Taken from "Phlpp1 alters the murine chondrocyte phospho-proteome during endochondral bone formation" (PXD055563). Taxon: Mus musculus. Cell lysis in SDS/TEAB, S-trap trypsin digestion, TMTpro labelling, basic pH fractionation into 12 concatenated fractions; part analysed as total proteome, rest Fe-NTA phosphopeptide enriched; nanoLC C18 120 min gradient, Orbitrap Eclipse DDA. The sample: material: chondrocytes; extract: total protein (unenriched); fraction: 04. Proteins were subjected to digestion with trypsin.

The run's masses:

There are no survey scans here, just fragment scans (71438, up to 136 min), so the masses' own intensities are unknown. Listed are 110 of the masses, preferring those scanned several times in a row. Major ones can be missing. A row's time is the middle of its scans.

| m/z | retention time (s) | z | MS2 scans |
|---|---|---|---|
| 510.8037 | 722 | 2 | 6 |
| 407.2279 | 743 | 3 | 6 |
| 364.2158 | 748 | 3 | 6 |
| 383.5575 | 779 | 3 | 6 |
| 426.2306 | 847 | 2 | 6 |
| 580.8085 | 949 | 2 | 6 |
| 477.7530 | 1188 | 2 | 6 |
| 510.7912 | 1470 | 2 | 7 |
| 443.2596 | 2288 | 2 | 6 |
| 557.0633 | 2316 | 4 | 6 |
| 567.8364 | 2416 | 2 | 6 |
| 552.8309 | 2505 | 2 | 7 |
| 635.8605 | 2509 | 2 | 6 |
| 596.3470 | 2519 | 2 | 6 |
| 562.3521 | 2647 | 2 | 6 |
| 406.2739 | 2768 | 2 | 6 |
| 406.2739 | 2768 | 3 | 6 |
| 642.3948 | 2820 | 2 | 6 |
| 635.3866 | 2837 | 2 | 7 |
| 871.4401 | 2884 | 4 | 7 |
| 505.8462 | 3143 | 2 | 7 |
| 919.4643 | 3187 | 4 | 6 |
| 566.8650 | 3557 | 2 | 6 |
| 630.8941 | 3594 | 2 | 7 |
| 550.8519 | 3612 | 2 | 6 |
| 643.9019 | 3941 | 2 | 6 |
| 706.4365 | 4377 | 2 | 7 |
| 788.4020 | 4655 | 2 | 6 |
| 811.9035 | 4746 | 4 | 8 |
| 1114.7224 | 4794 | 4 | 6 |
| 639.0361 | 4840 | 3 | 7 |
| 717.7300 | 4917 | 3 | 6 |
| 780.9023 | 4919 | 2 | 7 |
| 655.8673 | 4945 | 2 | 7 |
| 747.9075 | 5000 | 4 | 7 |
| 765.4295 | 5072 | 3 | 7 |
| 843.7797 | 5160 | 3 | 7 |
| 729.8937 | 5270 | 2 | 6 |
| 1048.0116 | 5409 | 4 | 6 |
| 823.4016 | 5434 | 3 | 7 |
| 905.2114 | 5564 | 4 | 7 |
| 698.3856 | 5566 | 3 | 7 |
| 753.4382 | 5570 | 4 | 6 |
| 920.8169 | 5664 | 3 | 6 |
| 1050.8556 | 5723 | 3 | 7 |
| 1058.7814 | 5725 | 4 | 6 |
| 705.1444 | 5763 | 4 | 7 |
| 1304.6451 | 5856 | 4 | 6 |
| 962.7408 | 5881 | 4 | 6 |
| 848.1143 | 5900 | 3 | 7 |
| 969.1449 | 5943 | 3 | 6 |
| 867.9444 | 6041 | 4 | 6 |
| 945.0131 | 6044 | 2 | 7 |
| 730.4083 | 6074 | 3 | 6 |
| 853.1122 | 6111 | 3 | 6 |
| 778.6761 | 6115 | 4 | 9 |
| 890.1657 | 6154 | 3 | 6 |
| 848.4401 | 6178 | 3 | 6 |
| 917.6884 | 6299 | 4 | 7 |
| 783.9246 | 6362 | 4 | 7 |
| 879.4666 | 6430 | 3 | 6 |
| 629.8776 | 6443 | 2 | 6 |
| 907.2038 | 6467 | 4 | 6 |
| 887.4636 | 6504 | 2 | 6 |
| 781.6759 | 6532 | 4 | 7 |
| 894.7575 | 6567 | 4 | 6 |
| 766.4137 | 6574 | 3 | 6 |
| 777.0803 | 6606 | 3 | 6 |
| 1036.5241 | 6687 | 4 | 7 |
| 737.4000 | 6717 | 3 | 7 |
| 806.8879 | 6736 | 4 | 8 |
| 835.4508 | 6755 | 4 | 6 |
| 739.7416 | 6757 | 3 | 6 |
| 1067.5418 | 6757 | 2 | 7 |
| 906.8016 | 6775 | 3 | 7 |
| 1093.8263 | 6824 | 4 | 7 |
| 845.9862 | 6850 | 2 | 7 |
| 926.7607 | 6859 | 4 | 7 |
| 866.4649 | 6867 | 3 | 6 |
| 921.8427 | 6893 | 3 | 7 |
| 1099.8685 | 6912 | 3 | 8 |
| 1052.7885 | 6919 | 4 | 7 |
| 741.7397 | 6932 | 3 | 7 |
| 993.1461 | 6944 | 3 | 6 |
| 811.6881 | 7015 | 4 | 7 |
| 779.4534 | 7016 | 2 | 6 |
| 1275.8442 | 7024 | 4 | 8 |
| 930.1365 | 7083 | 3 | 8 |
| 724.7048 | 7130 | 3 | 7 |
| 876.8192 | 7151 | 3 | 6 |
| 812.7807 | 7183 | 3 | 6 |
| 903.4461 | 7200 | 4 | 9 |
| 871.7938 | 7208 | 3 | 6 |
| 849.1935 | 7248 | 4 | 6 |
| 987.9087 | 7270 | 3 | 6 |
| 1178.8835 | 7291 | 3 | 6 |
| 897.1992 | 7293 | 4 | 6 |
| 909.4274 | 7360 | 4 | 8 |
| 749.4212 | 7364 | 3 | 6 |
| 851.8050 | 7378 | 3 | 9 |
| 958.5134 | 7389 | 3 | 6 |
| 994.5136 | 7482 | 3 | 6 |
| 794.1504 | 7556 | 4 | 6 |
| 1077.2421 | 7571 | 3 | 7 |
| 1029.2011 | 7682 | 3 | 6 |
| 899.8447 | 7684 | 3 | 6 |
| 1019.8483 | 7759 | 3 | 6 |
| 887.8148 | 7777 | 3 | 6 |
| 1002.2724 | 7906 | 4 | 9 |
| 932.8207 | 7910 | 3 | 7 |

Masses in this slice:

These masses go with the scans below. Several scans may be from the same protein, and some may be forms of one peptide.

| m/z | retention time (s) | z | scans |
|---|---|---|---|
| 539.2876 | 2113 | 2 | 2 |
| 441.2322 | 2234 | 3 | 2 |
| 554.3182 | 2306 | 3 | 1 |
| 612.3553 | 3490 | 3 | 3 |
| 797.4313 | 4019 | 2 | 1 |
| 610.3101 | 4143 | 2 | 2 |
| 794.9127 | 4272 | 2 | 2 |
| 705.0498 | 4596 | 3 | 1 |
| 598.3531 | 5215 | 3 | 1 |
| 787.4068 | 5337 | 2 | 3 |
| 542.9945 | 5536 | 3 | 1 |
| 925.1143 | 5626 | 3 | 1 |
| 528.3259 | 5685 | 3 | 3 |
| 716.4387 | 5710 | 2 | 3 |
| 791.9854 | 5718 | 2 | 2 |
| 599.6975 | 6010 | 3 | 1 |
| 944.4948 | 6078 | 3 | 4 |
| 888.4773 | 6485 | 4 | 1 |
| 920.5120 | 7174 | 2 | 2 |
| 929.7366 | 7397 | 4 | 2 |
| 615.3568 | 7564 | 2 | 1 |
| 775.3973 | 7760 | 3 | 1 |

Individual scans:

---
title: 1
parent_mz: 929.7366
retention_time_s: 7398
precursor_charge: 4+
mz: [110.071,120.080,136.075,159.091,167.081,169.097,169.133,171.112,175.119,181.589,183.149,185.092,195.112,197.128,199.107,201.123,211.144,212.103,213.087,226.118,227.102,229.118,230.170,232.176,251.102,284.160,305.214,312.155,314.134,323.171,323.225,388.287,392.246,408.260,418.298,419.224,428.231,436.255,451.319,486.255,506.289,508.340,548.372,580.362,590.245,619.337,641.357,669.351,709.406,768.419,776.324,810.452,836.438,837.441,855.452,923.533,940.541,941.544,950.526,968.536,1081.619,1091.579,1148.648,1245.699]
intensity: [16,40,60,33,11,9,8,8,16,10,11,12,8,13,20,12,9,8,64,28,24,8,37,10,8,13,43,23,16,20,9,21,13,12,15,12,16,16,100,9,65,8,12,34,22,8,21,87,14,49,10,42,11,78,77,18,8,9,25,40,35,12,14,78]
Assigned peaks:
451.319,y1 +K(tmtpro)
580.362,y2 +E
709.406,y3 +E
810.452,y4 +T
923.533,y5 +I
1148.648,y7 +PQ
1245.699,y8 +P
392.246,b1 +(tmtpro)-S
506.289,b2 +N
669.351,b3 +Y
768.419,b4 +V
855.452,b5 +S
968.536,b6 +L
1081.619,b7 +L
837.441,b5-18
950.526,b6-18
641.357,a3
940.541,a6
171.112,internal TP-28
183.149,internal LP-28
185.092,internal PD-28
195.112,internal PP
199.107,internal TP
201.123,internal SL
211.144,internal LP
213.087,internal PD
226.118,internal PQ
227.102,internal PE
312.155,internal PDV
314.134,internal PES
323.171,internal PPQ
436.255,internal PPQI
590.245,internal PDVYD
776.324,internal PDVYDW
136.075,imm Y
159.091,imm W
305.214,tag ion
941.544,a6 13C
Assignment: (tmtpro)-SNYVSLLPDVYDWPESSLTPPQITEEK(tmtpro)
P(correct): 99%
From: NAD-dependent malic enzyme, mitochondrial (Me2, Q99KE1)

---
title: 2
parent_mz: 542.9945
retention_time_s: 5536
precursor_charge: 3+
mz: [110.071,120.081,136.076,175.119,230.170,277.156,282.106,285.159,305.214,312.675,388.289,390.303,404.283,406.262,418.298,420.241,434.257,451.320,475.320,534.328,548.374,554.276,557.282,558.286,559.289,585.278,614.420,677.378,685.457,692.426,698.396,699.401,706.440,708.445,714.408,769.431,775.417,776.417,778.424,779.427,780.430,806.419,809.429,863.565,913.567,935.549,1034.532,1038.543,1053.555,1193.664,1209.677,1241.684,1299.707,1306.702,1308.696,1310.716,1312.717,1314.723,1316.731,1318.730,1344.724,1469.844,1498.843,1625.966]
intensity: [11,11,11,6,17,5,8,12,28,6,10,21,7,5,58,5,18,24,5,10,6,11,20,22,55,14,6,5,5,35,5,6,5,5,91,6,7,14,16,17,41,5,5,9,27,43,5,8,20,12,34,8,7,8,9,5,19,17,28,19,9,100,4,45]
Assigned peaks:
451.320,y1 +K(tmtpro)
692.426,y4 +PGS
1209.677,y9
418.298,b1 +(tmtpro)-L
614.420,b3 +PV
685.457,b4 +A
935.549,b6 +LD(na)
390.303,a1
305.214,tag ion
Assignment: (tmtpro)-LPVALDPGSK(tmtpro) + a sodium ion in place of a proton (+21.982 Da) (site open)
P(correct): 90%
From: Dolichyl-diphosphooligosaccharide--protein glycosyltransferase subunit 1 (Rpn1, Q91YQ5)

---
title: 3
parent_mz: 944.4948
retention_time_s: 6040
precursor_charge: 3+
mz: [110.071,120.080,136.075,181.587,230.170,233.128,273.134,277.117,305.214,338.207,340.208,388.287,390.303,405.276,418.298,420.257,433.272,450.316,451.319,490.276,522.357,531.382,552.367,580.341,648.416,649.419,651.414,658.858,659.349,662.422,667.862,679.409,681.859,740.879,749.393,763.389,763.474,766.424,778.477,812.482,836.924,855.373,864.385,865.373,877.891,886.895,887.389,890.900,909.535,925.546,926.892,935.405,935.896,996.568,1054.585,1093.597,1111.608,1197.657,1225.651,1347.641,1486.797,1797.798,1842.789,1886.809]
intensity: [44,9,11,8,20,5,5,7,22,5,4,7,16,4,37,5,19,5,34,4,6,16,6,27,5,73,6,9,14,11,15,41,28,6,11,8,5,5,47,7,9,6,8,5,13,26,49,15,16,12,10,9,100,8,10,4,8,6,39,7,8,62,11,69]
Assigned peaks:
451.319,y1 +K(tmtpro)
552.367,y2 +T
649.419,y3 +P
812.482,y4 +Y
909.535,y5 +P
996.568,y6 +S
433.272,b1 +(tmtpro)-Q
580.341,b2 +F
679.409,b3 +V
778.477,b4 +V
925.546,b5 +F
1054.585,b6 +E
1111.608,b7 +G
1225.651,b8 +N
681.859,b9^2 +H
763.389,b10^2 +Y
836.924,b11^2 +F
490.276,y6-17^2
1093.597,b7-18
405.276,a1
651.414,a3
1197.657,a8
277.117,internal FE
110.071,imm H
120.080,imm F
136.075,imm Y
305.214,tag ion
Assignment: (tmtpro)-QFVVFEGNHYFYSPYPTK(tmtpro)
P(correct): 99%
From: Dolichyl-diphosphooligosaccharide--protein glycosyltransferase subunit 1 (Rpn1, Q91YQ5)

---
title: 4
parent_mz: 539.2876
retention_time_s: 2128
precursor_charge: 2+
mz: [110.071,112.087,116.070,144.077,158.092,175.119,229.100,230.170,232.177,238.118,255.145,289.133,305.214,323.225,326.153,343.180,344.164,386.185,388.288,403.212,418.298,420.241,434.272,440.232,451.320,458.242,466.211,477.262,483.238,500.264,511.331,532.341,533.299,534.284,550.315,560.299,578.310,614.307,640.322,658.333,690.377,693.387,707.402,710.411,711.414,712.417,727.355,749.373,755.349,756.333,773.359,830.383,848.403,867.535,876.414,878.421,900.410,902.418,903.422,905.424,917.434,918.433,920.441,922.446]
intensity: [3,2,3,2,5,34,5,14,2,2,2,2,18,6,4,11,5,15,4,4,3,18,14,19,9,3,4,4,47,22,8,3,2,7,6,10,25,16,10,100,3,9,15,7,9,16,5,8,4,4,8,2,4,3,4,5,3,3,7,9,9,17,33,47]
Assigned peaks:
175.119,y1 +R
403.212,y3 +PM
500.264,y4 +P
658.333,y6 +GT
420.241,b1 +(tmtpro)-N(deam)
477.262,b2 +G
578.310,b3 +T
158.092,y1-17
289.133,y2-17
386.185,y3-17
483.238,y4-17
640.322,y6-18
560.299,b3-18
550.315,a3
229.100,internal PM
326.153,internal PPM
112.087,imm R-17
305.214,tag ion
Assignment: (tmtpro)-N(deam)GTPPMR
P(correct): 98%
From: Splicing factor 3B subunit 1 (Sf3b1, Q99NB9)

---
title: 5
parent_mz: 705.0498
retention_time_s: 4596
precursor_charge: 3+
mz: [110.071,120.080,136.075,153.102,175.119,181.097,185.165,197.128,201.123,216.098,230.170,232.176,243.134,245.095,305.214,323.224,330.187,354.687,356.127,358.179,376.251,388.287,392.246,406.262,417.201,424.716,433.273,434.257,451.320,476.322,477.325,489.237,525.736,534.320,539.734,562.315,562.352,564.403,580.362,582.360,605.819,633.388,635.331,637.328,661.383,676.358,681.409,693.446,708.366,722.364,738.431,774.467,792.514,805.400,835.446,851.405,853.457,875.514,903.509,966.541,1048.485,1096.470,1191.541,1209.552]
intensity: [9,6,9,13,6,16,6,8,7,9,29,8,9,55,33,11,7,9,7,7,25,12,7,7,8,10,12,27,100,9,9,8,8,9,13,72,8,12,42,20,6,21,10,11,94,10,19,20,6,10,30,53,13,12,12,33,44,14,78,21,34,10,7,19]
Assigned peaks:
451.320,y1 +K(tmtpro)
580.362,y2 +E
681.409,y3 +T
738.431,y4 +G
853.457,y5 +N(deam)
966.541,y6 +L
605.819,y8^2 +PM(ox)
434.257,b1 +(tmtpro)-E
562.315,b2 +Q
661.383,b3 +V
774.467,b4 +L
903.509,b5 +E
562.352,y2-18
835.446,y5-18
406.262,a1
534.320,a2
633.388,a3
875.514,a5
243.134,internal LE
245.095,internal PM(ox)
358.179,internal PM(ox)L
305.214,tag ion
Assignment: (tmtpro)-EQVLEPM(ox)LN(deam)GTEK(tmtpro)
P(correct): 70%
Close rivals: (tmtpro)-EQVLEP(ox)MLN(deam)GTEK(tmtpro) (25%)
The site of the modification is ambiguous.
From: DNA topoisomerase 2-alpha (Top2a, Q01320)

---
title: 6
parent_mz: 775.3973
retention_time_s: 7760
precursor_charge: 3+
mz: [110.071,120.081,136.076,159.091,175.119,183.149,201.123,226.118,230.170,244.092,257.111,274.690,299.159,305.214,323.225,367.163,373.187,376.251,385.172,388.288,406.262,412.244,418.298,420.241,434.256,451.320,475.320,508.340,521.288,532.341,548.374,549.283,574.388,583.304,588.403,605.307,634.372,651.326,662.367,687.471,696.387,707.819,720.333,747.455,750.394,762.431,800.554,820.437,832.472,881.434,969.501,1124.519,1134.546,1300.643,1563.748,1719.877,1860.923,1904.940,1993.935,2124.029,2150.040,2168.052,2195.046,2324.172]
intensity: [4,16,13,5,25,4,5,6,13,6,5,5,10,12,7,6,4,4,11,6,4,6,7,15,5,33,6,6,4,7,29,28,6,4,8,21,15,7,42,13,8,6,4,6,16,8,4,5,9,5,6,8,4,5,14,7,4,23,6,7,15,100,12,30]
Assigned peaks:
175.119,y1 +R
605.307,y5
720.333,y6 +D
1904.940,y16
420.241,b1 +(tmtpro)-D
583.304,b2 +Y
696.387,b3 +I
1719.877,b12
2324.172,precursor
136.076,imm Y
305.214,tag ion
Assignment: (tmtpro)-DYIYAVTPLLEDALMDR plus a sodium ion in place of a proton (+21.982 Da), site not determined
P(correct): 40%
From: Splicing factor 3B subunit 1 (Sf3b1, Q99NB9), if the peptide is right

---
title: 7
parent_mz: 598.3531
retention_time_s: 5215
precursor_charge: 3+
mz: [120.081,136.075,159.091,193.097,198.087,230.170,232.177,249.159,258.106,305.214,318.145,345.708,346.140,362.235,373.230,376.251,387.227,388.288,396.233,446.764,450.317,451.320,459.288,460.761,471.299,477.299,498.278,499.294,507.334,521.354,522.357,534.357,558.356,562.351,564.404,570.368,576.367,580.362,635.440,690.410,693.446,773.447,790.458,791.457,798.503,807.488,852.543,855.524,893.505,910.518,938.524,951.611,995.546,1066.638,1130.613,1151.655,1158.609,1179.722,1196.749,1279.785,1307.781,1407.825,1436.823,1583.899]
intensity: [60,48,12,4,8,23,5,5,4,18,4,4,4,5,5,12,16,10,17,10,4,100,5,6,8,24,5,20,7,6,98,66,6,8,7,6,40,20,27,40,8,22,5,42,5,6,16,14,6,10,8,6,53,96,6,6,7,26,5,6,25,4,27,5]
Assigned peaks:
451.320,y1 +K(tmtpro)
522.357,y2 +A
635.440,y3 +I
798.503,y4 +Y
855.524,y5 +G
376.251,b1 +(tmtpro)-A
477.299,b2 +T
576.367,b3 +V
690.410,b4 +N
791.457,b5 +T
938.524,b6 +F
995.546,b7 +G
1158.609,b8 +Y
459.288,b2-18
558.356,b3-18
773.447,b5-18
1130.613,a8
120.081,imm F
136.075,imm Y
305.214,tag ion
Assignment: (tmtpro)-ATVNTFGYIAK(tmtpro)
P(correct): 99%
From: Splicing factor 3B subunit 1 (Sf3b1, Q99NB9)

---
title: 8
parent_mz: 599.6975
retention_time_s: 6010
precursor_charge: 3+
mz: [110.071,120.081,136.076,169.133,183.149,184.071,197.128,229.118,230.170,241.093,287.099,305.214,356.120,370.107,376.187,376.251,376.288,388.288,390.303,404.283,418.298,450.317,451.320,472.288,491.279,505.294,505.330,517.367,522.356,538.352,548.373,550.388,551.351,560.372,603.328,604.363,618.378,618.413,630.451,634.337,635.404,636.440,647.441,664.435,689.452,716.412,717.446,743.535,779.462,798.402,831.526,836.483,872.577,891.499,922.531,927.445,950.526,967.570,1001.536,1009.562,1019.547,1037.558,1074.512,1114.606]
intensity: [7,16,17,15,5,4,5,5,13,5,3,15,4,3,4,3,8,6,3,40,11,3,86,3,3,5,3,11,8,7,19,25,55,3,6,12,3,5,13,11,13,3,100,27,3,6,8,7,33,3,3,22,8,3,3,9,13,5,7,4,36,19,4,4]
Assigned peaks:
451.320,y1 +K(tmtpro)
550.388,y2 +V
647.441,y3 +P
404.283,b1 +(tmtpro)-V
551.351,b2 +F
664.435,b3 +L
779.462,b4 +N(deam)
836.483,b5 +G
950.526,b6 +N
1037.558,b7 +S
1019.547,b7-18
376.288,a1
636.440,a3
922.531,a6
1009.562,a7
169.133,internal PV-28
197.128,internal PV
229.118,internal LN(deam)
287.099,internal N(deam)GN
376.187,internal FLN(deam)
120.081,imm F
305.214,tag ion
Assignment: (tmtpro)-VFLN(deam)GNSLPVK(tmtpro)
P(correct): 99%
From: DNA topoisomerase 2-alpha (Top2a, Q01320)

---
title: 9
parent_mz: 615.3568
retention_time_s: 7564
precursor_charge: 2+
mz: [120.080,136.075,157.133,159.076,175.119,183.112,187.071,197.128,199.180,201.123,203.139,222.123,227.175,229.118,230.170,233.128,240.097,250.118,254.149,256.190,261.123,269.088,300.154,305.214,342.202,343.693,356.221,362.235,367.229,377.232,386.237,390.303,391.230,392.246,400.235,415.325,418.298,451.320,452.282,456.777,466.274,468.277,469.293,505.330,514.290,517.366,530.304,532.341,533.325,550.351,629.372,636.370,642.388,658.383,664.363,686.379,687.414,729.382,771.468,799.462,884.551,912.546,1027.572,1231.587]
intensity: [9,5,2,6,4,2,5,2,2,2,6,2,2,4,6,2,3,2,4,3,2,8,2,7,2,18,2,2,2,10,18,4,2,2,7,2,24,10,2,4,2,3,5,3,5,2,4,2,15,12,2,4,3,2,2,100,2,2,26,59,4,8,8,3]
Assigned peaks:
203.139,y2 +AL
418.298,b1 +(tmtpro)-I
533.325,b2 +D
686.379,b3 +H(ox)
799.462,b4 +I
400.235,b4^2
912.546,b5 +L
456.777,b5^2
1027.572,b6 +D
514.290,b6^2
300.154,y3-18
391.230,b4-18^2
390.303,a1
505.330,a2
658.383,a3
771.468,a4
884.551,a5
159.076,internal DA-28
187.071,internal DA
199.180,internal IL-28
201.123,internal LD-28
227.175,internal IL
229.118,internal LD
269.088,internal DH(ox)
342.202,internal ILD
305.214,tag ion
Assignment: (tmtpro)-IDH(ox)ILDAL
P(correct): 90%
From: Dolichyl-diphosphooligosaccharide--protein glycosyltransferase subunit 1 (Rpn1, Q91YQ5)

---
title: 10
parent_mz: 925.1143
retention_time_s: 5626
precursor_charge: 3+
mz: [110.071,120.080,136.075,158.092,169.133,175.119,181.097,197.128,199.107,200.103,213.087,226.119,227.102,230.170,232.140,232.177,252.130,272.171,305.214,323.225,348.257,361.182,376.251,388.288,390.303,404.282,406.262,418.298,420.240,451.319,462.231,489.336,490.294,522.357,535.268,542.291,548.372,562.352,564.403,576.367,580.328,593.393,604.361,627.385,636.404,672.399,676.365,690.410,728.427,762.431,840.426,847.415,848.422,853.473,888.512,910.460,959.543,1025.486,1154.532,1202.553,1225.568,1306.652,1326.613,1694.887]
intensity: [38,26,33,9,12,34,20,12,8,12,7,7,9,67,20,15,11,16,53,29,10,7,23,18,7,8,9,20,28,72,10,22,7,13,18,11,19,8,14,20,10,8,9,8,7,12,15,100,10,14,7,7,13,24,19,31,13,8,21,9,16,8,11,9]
Assigned peaks:
175.119,y1 +R
232.140,y2 +G
361.182,y3 +E
181.097,y3^2
462.231,y4 +T
676.365,y6 +TL
910.460,y8 +AY
1025.486,y9 +D
1154.532,y10 +E
1225.568,y11 +A
1326.613,y12 +T
376.251,b1 +(tmtpro)-A
489.336,b2 +L
576.367,b3 +S
690.410,b4 +N
888.512,b6 +PT
959.543,b7 +A
158.092,y1-17
672.399,b4-18
348.257,a1
548.372,a3
199.107,internal PT
200.103,internal AQ
136.075,imm Y
305.214,tag ion
Assignment: (tmtpro)-ALSNPTAQAEC(cam)TAEDAYTLTEGR
P(correct): 99%
From: NAD-dependent malic enzyme, mitochondrial (Me2, Q99KE1)

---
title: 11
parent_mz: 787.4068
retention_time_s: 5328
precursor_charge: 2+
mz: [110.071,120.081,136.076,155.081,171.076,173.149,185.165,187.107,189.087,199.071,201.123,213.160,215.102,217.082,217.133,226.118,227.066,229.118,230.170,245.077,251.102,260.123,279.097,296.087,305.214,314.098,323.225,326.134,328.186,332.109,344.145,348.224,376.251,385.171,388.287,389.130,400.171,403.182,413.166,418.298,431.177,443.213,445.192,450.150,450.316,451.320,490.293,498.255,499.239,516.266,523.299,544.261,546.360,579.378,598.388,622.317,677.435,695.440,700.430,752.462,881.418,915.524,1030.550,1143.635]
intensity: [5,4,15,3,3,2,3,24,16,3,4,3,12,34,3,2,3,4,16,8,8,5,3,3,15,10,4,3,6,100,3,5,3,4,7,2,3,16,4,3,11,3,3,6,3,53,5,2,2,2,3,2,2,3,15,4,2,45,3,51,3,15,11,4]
Assigned peaks:
451.320,y1 +K(tmtpro)
598.388,y2 +F
695.440,y3 +P
752.462,y4 +G
915.524,y5 +Y
1030.550,y6 +D
1143.635,y7 +L
217.082,b2 +SE
332.109,b3 +D
431.177,b4 +V
544.261,b5 +L
677.435,y3-18
199.071,b2-18
314.098,b3-18
413.166,b4-18
189.087,a2
403.182,a4
516.266,a5
155.081,internal GP
185.165,internal VL-28
187.107,internal DV-28
201.123,internal LD-28
213.160,internal VL
215.102,internal DV
227.066,internal ED-18
229.118,internal LD
245.077,internal ED
251.102,internal DY-28
279.097,internal DY
326.134,internal EDV-18
328.186,internal DVL
344.145,internal EDV
443.213,internal DVLD
120.081,imm F
136.076,imm Y
305.214,tag ion
Assignment: SEDVLDYGPFK(tmtpro)
P(correct): 99%
From: Dolichyl-diphosphooligosaccharide--protein glycosyltransferase subunit 1 (Rpn1, Q91YQ5)

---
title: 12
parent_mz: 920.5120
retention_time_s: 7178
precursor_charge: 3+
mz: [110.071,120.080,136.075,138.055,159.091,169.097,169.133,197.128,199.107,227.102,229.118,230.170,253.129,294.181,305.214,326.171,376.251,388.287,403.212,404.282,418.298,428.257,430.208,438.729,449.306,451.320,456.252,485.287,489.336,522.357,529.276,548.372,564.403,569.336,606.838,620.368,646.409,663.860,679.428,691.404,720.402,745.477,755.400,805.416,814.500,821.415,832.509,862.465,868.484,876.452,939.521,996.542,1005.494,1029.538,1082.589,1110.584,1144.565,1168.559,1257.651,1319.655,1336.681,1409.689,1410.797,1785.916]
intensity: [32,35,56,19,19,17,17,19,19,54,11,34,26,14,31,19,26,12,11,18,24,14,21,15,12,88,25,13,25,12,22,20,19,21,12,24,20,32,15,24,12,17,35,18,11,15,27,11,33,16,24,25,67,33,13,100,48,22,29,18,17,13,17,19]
Assigned peaks:
451.320,y1 +K(tmtpro)
564.403,y2 +L
679.428,y3 +D
404.282,b1 +(tmtpro)-V
646.409,b3 +IE
745.477,b4 +V
832.509,b5 +S
485.287,b6^2 +H
606.838,b8^2 +WG
663.860,b9^2 +N
720.402,b10^2 +I
814.500,b5-18
110.071,imm H
159.091,imm W
305.214,tag ion
Assignment: (tmtpro)-VIEVSHWGNIAVEENVDLK(tmtpro)
P(correct): 99%
From: Dolichyl-diphosphooligosaccharide--protein glycosyltransferase subunit 1 (Rpn1, Q91YQ5)

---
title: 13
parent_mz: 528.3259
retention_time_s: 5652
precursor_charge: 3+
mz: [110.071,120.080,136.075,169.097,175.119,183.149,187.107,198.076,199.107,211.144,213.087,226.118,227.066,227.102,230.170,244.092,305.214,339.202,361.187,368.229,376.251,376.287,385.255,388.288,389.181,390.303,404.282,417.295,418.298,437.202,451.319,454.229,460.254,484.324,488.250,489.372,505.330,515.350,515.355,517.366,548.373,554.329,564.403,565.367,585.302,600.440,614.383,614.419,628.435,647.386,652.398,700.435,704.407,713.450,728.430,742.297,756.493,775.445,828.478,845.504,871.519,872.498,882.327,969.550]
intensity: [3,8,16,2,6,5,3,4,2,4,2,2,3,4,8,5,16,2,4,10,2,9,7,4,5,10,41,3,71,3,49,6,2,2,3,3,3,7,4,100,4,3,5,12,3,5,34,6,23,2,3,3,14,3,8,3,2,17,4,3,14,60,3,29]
Assigned peaks:
175.119,y1 +R
385.255,y3 +PI
484.324,y4 +V
647.386,y5 +Y
704.407,y6 +G
775.445,y7 +A
872.498,y8 +P
969.550,y9 +P
404.282,b1 +(tmtpro)-V
517.366,b2 +L
614.419,b3 +P
368.229,y3-17
376.287,a1
489.372,a2
169.097,internal PA
183.149,internal LP-28
211.144,internal LP
226.118,internal PAG
389.181,internal PAGY
488.250,internal PAGYV
585.302,internal PPAGYV
136.075,imm Y
305.214,tag ion
Assignment: (tmtpro)-VLPPPAGYVPIR
P(correct): 99%
From: Splicing factor 3B subunit 1 (Sf3b1, Q99NB9)

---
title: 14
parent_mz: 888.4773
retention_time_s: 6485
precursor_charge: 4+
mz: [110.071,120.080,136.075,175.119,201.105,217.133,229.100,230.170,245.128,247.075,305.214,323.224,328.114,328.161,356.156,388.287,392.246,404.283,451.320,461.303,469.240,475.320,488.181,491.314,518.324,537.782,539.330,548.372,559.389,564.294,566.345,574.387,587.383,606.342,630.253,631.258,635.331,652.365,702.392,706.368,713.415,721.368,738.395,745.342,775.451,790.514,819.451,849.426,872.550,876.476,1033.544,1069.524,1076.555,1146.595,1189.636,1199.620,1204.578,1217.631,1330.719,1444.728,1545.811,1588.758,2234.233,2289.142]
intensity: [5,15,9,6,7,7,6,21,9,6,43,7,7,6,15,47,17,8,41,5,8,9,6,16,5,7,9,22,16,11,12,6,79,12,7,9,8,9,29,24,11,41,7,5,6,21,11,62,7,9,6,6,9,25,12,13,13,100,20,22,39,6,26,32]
Assigned peaks:
451.320,y1 +K(tmtpro)
566.345,y2 +D
713.415,y3 +F
876.476,y4 +Y
1444.728,y9
2234.233,y13
392.246,b1 +(tmtpro)-S
491.314,b2 +V
606.342,b3 +N(deam)
721.368,b4 +D
849.426,b5 +Q
1204.578,b9
1217.631,b17^2
328.114,internal PDD
356.156,internal PSGN
469.240,internal PSGNL
790.514,internal PFLK(tmtpro)
120.080,imm F
136.075,imm Y
305.214,tag ion
Assignment: (tmtpro)-SVN(deam)DQPSGNLPFLK(tmtpro)PDDIQYFDK(tmtpro)
P(correct): 99%
From: Splicing factor 3B subunit 1 (Sf3b1, Q99NB9)

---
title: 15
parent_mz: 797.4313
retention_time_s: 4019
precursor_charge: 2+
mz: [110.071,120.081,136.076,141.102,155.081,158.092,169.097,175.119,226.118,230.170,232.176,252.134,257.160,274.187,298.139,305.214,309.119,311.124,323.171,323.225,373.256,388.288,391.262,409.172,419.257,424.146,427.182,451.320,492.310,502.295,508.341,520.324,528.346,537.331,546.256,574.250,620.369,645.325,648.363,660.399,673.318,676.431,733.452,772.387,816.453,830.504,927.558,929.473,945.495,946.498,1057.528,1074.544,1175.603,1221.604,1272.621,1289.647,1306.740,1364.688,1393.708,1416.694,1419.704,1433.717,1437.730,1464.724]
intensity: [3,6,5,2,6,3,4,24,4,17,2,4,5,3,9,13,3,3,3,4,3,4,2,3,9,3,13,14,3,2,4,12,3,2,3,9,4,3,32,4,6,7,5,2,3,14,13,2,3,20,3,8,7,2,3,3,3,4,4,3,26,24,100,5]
Assigned peaks:
175.119,y1 +R
274.187,y2 +V
373.256,y3 +V
520.324,y4 +F
946.498,y8
1175.603,y10 +TQ
419.257,b1 +(tmtpro)-N
648.363,b3 +TQ
816.453,b5 +PA
945.495,b6 +E
1074.544,b7 +E
1221.604,b8 +F
158.092,y1-17
257.160,y2-17
929.473,y8-17
502.295,b2-18
391.262,a1
492.310,a2
620.369,a3
298.139,internal PAE
427.182,internal PAEE
574.250,internal PAEEF
673.318,internal PAEEFV
120.081,imm F
305.214,tag ion
Assignment: (tmtpro)-NTQPAEEFVVR
P(correct): 99%
From: Target of EGR1 protein 1 (Toe1, Q9D2E2)

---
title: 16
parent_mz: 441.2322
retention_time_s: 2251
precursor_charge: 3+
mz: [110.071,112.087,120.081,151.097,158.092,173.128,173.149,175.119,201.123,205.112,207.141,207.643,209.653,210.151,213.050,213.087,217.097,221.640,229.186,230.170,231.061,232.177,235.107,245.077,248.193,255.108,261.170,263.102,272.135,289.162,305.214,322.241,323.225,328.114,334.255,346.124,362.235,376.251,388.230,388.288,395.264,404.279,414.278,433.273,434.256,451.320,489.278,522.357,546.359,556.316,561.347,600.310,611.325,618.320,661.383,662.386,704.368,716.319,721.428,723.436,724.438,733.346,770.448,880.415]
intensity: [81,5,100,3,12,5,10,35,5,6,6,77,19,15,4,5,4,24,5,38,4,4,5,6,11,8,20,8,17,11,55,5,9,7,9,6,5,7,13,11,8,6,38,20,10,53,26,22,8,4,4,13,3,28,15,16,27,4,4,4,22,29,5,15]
Assigned peaks:
175.119,y1 +R
289.162,y2 +N
388.230,y3 +V
489.278,y4 +T
618.320,y5 +E
733.346,y6 +D
880.415,y7 +F
221.640,b1^2 +(tmtpro)-H
704.368,b3 +FD
158.092,y1-17
272.135,y2-17
600.310,y5-18
716.319,y6-17
414.278,a1
561.347,a2
173.128,internal TV-28
201.123,internal TV
235.107,internal FD-28
245.077,internal DE
263.102,internal FD
328.114,internal DET-18
346.124,internal DET
110.071,imm H
112.087,imm R-17
120.081,imm F
305.214,tag ion
Assignment: (tmtpro)-HFDETVNR
P(correct): 99%
From: Dolichyl-diphosphooligosaccharide--protein glycosyltransferase subunit 1 (Rpn1, Q91YQ5)

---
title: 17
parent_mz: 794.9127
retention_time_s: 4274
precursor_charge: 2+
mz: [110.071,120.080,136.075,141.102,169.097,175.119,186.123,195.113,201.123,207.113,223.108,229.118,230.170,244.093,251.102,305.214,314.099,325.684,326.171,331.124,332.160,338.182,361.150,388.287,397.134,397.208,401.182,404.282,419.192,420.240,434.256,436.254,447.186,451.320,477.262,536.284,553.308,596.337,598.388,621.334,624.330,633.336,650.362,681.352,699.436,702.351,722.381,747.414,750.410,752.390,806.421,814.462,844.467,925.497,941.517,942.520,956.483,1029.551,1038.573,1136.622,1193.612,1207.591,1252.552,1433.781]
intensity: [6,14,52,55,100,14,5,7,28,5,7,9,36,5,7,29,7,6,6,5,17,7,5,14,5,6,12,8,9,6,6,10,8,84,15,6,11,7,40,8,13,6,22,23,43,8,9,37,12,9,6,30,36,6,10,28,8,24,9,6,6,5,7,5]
Assigned peaks:
451.320,y1 +K(tmtpro)
598.388,y2 +F
699.436,y3 +T
814.462,y4 +D
942.520,y5 +Q
1029.551,y6 +S
229.118,b2 +DI
326.171,b3 +P
397.208,b4 +A
925.497,y5-17
201.123,a2
331.124,internal SQD
332.160,internal PAY
419.192,internal PAYS
120.080,imm F
136.075,imm Y
305.214,tag ion
Assignment: DIPAYSQDTFK(tmtpro)
P(correct): 99%
From: Dolichyl-diphosphooligosaccharide--protein glycosyltransferase subunit 1 (Rpn1, Q91YQ5)

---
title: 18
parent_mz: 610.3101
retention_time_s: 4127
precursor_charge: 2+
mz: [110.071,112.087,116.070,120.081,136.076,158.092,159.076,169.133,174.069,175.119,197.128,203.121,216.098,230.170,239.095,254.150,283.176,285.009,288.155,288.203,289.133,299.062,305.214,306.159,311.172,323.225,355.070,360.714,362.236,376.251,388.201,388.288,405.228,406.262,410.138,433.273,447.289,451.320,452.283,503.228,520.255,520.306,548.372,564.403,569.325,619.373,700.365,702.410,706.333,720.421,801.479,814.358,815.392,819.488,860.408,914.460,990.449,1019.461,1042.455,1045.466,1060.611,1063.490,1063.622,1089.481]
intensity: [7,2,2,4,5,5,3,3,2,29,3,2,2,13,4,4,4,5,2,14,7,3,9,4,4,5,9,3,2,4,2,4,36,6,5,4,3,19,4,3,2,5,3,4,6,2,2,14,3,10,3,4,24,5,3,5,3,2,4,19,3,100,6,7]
Assigned peaks:
175.119,y1 +R
306.159,y2 +M
405.228,y3 +V
520.255,y4 +D
814.358,y6 +YM
406.262,b1 +(tmtpro)-T
569.325,b2 +Y
700.365,b3 +M
815.392,b4 +D
914.460,b5 +V
158.092,y1-17
289.133,y2-17
388.201,y3-17
503.228,y4-17
410.138,internal YMD
112.087,imm R-17
136.076,imm Y
305.214,tag ion
Assignment: (tmtpro)-TYMDVMR
P(correct): 99%
From: Splicing factor 3B subunit 1 (Sf3b1, Q99NB9)

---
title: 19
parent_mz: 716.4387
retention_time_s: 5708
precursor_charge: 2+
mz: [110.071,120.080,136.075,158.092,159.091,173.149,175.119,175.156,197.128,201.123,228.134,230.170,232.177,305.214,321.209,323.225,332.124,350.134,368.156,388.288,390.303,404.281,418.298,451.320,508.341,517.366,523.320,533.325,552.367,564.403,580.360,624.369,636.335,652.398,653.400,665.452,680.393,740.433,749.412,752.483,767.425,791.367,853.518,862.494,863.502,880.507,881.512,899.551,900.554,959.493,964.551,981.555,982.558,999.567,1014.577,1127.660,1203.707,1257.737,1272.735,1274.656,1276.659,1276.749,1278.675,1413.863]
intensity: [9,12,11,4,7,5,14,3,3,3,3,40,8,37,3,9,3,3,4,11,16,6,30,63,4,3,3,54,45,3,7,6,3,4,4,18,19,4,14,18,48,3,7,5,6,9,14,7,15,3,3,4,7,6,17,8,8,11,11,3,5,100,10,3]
Assigned peaks:
451.320,y1 +K(tmtpro)
552.367,y2 +T
665.452,y3 +I
752.483,y4 +S
899.551,y5 +F
1014.577,y6 +D
418.298,b1 +(tmtpro)-L
533.325,b2 +D
680.393,b3 +F
767.425,b4 +S
880.507,b5 +I
981.555,b6 +T
749.412,b4-18
862.494,b5-18
390.303,a1
652.398,a3
201.123,internal SI
332.124,internal DFS-18
350.134,internal DFS
120.080,imm F
305.214,tag ion
Assignment: (tmtpro)-LDFSITK(tmtpro)
P(correct): 99%
From: Dolichyl-diphosphooligosaccharide--protein glycosyltransferase subunit 1 (Rpn1, Q91YQ5)

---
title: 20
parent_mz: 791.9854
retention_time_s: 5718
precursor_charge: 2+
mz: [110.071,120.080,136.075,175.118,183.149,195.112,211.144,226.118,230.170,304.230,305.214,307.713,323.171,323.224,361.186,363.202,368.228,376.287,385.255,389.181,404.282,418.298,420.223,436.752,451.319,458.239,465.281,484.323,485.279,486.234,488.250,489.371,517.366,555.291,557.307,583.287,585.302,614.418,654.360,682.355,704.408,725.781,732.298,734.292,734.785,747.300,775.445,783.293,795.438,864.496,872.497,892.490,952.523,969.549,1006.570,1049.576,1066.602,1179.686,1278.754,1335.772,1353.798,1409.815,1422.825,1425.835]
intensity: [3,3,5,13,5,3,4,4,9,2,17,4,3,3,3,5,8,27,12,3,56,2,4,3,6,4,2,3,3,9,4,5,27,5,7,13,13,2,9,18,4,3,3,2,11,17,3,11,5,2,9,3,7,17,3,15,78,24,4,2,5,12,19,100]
The same neutral mass as scan 13, in a different charge state. Recurring here: scan 13's b3, y1, y3, y4, y6, y7, y8 and y9.
Assigned peaks:
175.118,y1 +R
385.255,y3 +PI
484.323,y4 +V
704.408,y6 +GY
775.445,y7 +A
872.497,y8 +P
436.752,y8^2
969.549,y9 +P
485.279,y9^2
1066.602,y10 +P
1179.686,y11 +L
404.282,b1 +(tmtpro)-V
517.366,b2 +L
614.418,b3 +P
368.228,y3-17
952.523,y9-17
1049.576,y10-17
376.287,a1
489.371,a2
183.149,internal LP-28
195.112,internal PP
211.144,internal LP
226.118,internal PAG
323.171,internal PPAG
363.202,internal PPPA
389.181,internal PAGY
420.223,internal PPPAG
486.234,internal PPAGY
488.250,internal PAGYV
583.287,internal PPPAGY
585.302,internal PPAGYV
136.075,imm Y
305.214,tag ion
Assignment: (tmtpro)-VLPPPAGYVPIR
P(correct): 99%
From: Splicing factor 3B subunit 1 (Sf3b1, Q99NB9)

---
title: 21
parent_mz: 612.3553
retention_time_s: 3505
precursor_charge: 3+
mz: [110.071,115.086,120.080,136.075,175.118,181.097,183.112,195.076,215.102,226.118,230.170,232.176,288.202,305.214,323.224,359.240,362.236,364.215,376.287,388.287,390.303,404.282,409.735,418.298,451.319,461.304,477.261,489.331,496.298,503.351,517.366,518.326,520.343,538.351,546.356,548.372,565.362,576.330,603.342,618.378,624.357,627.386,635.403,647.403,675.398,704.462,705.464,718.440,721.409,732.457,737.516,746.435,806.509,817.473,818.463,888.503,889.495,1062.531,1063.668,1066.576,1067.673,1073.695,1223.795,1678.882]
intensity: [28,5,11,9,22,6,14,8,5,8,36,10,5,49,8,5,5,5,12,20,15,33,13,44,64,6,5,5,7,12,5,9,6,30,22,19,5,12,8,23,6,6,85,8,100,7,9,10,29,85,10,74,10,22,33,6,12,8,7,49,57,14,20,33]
Assigned peaks:
451.319,y1 +K(tmtpro)
538.351,y2 +S
635.403,y3 +P
732.457,y4 +P
404.282,b1 +(tmtpro)-V
503.351,b2 +V
618.378,b3 +N(deam)
675.398,b4 +G
746.435,b5 +A
817.473,b6 +A
888.503,b7 +A
520.343,y2-18
376.287,a1
647.403,a4
718.440,a5
215.102,internal VN(deam)
226.118,internal QP
305.214,tag ion
Assignment: (tmtpro)-VVN(deam)GAAASQPPSK(tmtpro)
P(correct): 99%
From: Splicing factor 3B subunit 1 (Sf3b1, Q99NB9)

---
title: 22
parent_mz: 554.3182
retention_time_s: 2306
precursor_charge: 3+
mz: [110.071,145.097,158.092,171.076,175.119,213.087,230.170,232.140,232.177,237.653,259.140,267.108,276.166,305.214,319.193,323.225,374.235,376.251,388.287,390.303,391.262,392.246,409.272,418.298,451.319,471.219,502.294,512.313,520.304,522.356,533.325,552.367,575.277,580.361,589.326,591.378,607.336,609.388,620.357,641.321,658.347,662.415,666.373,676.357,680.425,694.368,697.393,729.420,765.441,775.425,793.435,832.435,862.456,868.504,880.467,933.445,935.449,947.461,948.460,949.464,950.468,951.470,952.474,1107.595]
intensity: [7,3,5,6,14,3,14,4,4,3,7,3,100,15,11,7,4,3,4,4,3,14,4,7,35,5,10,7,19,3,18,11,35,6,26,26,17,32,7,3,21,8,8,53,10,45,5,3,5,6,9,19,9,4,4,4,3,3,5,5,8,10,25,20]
Assigned peaks:
451.319,y1 +K(tmtpro)
552.367,y2 +T
609.388,y3 +G
680.425,y4 +A
868.504,y6 +ST
392.246,b1 +(tmtpro)-S
520.304,b2 +Q
607.336,b3 +S
694.368,b4 +S
793.435,b5 +V
880.467,b6 +S
591.378,y3-18
662.415,y4-18
502.294,b2-18
589.326,b3-18
676.357,b4-18
775.425,b5-18
862.456,b6-18
666.373,a4
765.441,a5
305.214,tag ion
Assignment: (tmtpro)-SQSSVSTAGTK(tmtpro)
P(correct): 99%
From: DNA topoisomerase 2-alpha (Top2a, Q01320)

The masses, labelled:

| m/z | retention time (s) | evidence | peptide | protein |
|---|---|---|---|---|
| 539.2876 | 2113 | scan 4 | (tmtpro)-N(deam)GTPPMR | Sf3b1 |
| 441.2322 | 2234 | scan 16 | (tmtpro)-HFDETVNR | Rpn1 |
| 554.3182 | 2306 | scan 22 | (tmtpro)-SQSSVSTAGTK(tmtpro) | Top2a |
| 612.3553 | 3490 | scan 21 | (tmtpro)-VVN(deam)GAAASQPPSK(tmtpro) | Sf3b1 |
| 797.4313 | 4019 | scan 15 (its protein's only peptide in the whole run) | (tmtpro)-NTQPAEEFVVR | Toe1 (rests on one peptide) |
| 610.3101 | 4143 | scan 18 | (tmtpro)-TYMDVMR | Sf3b1 |
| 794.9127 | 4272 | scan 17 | DIPAYSQDTFK(tmtpro) | Rpn1 |
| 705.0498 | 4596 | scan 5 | (tmtpro)-EQVLEPM(ox)LN(deam)GTEK(tmtpro) (site uncertain) | Top2a |
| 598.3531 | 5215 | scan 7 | (tmtpro)-ATVNTFGYIAK(tmtpro) | Sf3b1 |
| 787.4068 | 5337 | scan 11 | SEDVLDYGPFK(tmtpro) | Rpn1 |
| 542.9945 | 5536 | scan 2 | (tmtpro)-LPVALDPGSK(tmtpro) and a sodium ion in place of a proton (+21.982 Da), position not fixed by the fragments | Rpn1 |
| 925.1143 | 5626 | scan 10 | (tmtpro)-ALSNPTAQAEC(cam)TAEDAYTLTEGR | Me2 |
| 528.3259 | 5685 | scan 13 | (tmtpro)-VLPPPAGYVPIR | Sf3b1 |
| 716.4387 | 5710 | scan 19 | (tmtpro)-LDFSITK(tmtpro) | Rpn1 |
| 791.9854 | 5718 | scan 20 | (tmtpro)-VLPPPAGYVPIR | Sf3b1 |
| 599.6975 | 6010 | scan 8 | (tmtpro)-VFLN(deam)GNSLPVK(tmtpro) | Top2a |
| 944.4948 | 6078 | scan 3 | (tmtpro)-QFVVFEGNHYFYSPYPTK(tmtpro) | Rpn1 |
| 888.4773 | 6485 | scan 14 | (tmtpro)-SVN(deam)DQPSGNLPFLK(tmtpro)PDDIQYFDK(tmtpro) | Sf3b1 |
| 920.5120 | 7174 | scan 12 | (tmtpro)-VIEVSHWGNIAVEENVDLK(tmtpro) | Rpn1 |
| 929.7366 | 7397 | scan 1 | (tmtpro)-SNYVSLLPDVYDWPESSLTPPQITEEK(tmtpro) | Me2 |
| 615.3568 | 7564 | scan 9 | (tmtpro)-IDH(ox)ILDAL | Rpn1 |
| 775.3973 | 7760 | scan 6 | (tmtpro)-DYIYAVTPLLEDALMDR plus a sodium ion in place of a proton (+21.982 Da), site not determined (only a guess) | Sf3b1, if the peptide is right |

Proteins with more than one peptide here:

- Scans 1 and 10: 2 peptides of NAD-dependent malic enzyme, mitochondrial (Me2, Q99KE1). These scans cover residues 418-440 and 560-586 of its 589 residues.
- Scans 2, 3, 9, 11, 12, 16, 17 and 19: 8 peptides of Dolichyl-diphosphooligosaccharide--protein glycosyltransferase subunit 1 (Rpn1, Q91YQ5). These scans cover residues 118-127, 153-170, 195-216, 234-252, 460-466, 496-503 and 601-608 of its 608 residues.
- Scans 4, 7, 13, 14, 18, 20 and 21: 6 peptides of Splicing factor 3B subunit 1 (Sf3b1, Q99NB9). These scans cover residues 151-157, 183-195, 414-425, 455-477, 506-512 and 1076-1086 of its 1304 residues. Scan 6 may belong here too.
- Scans 5, 8 and 22: 3 peptides of DNA topoisomerase 2-alpha (Top2a, Q01320). These scans cover residues 254-264, 936-948 and 1419-1429 of its 1528 residues.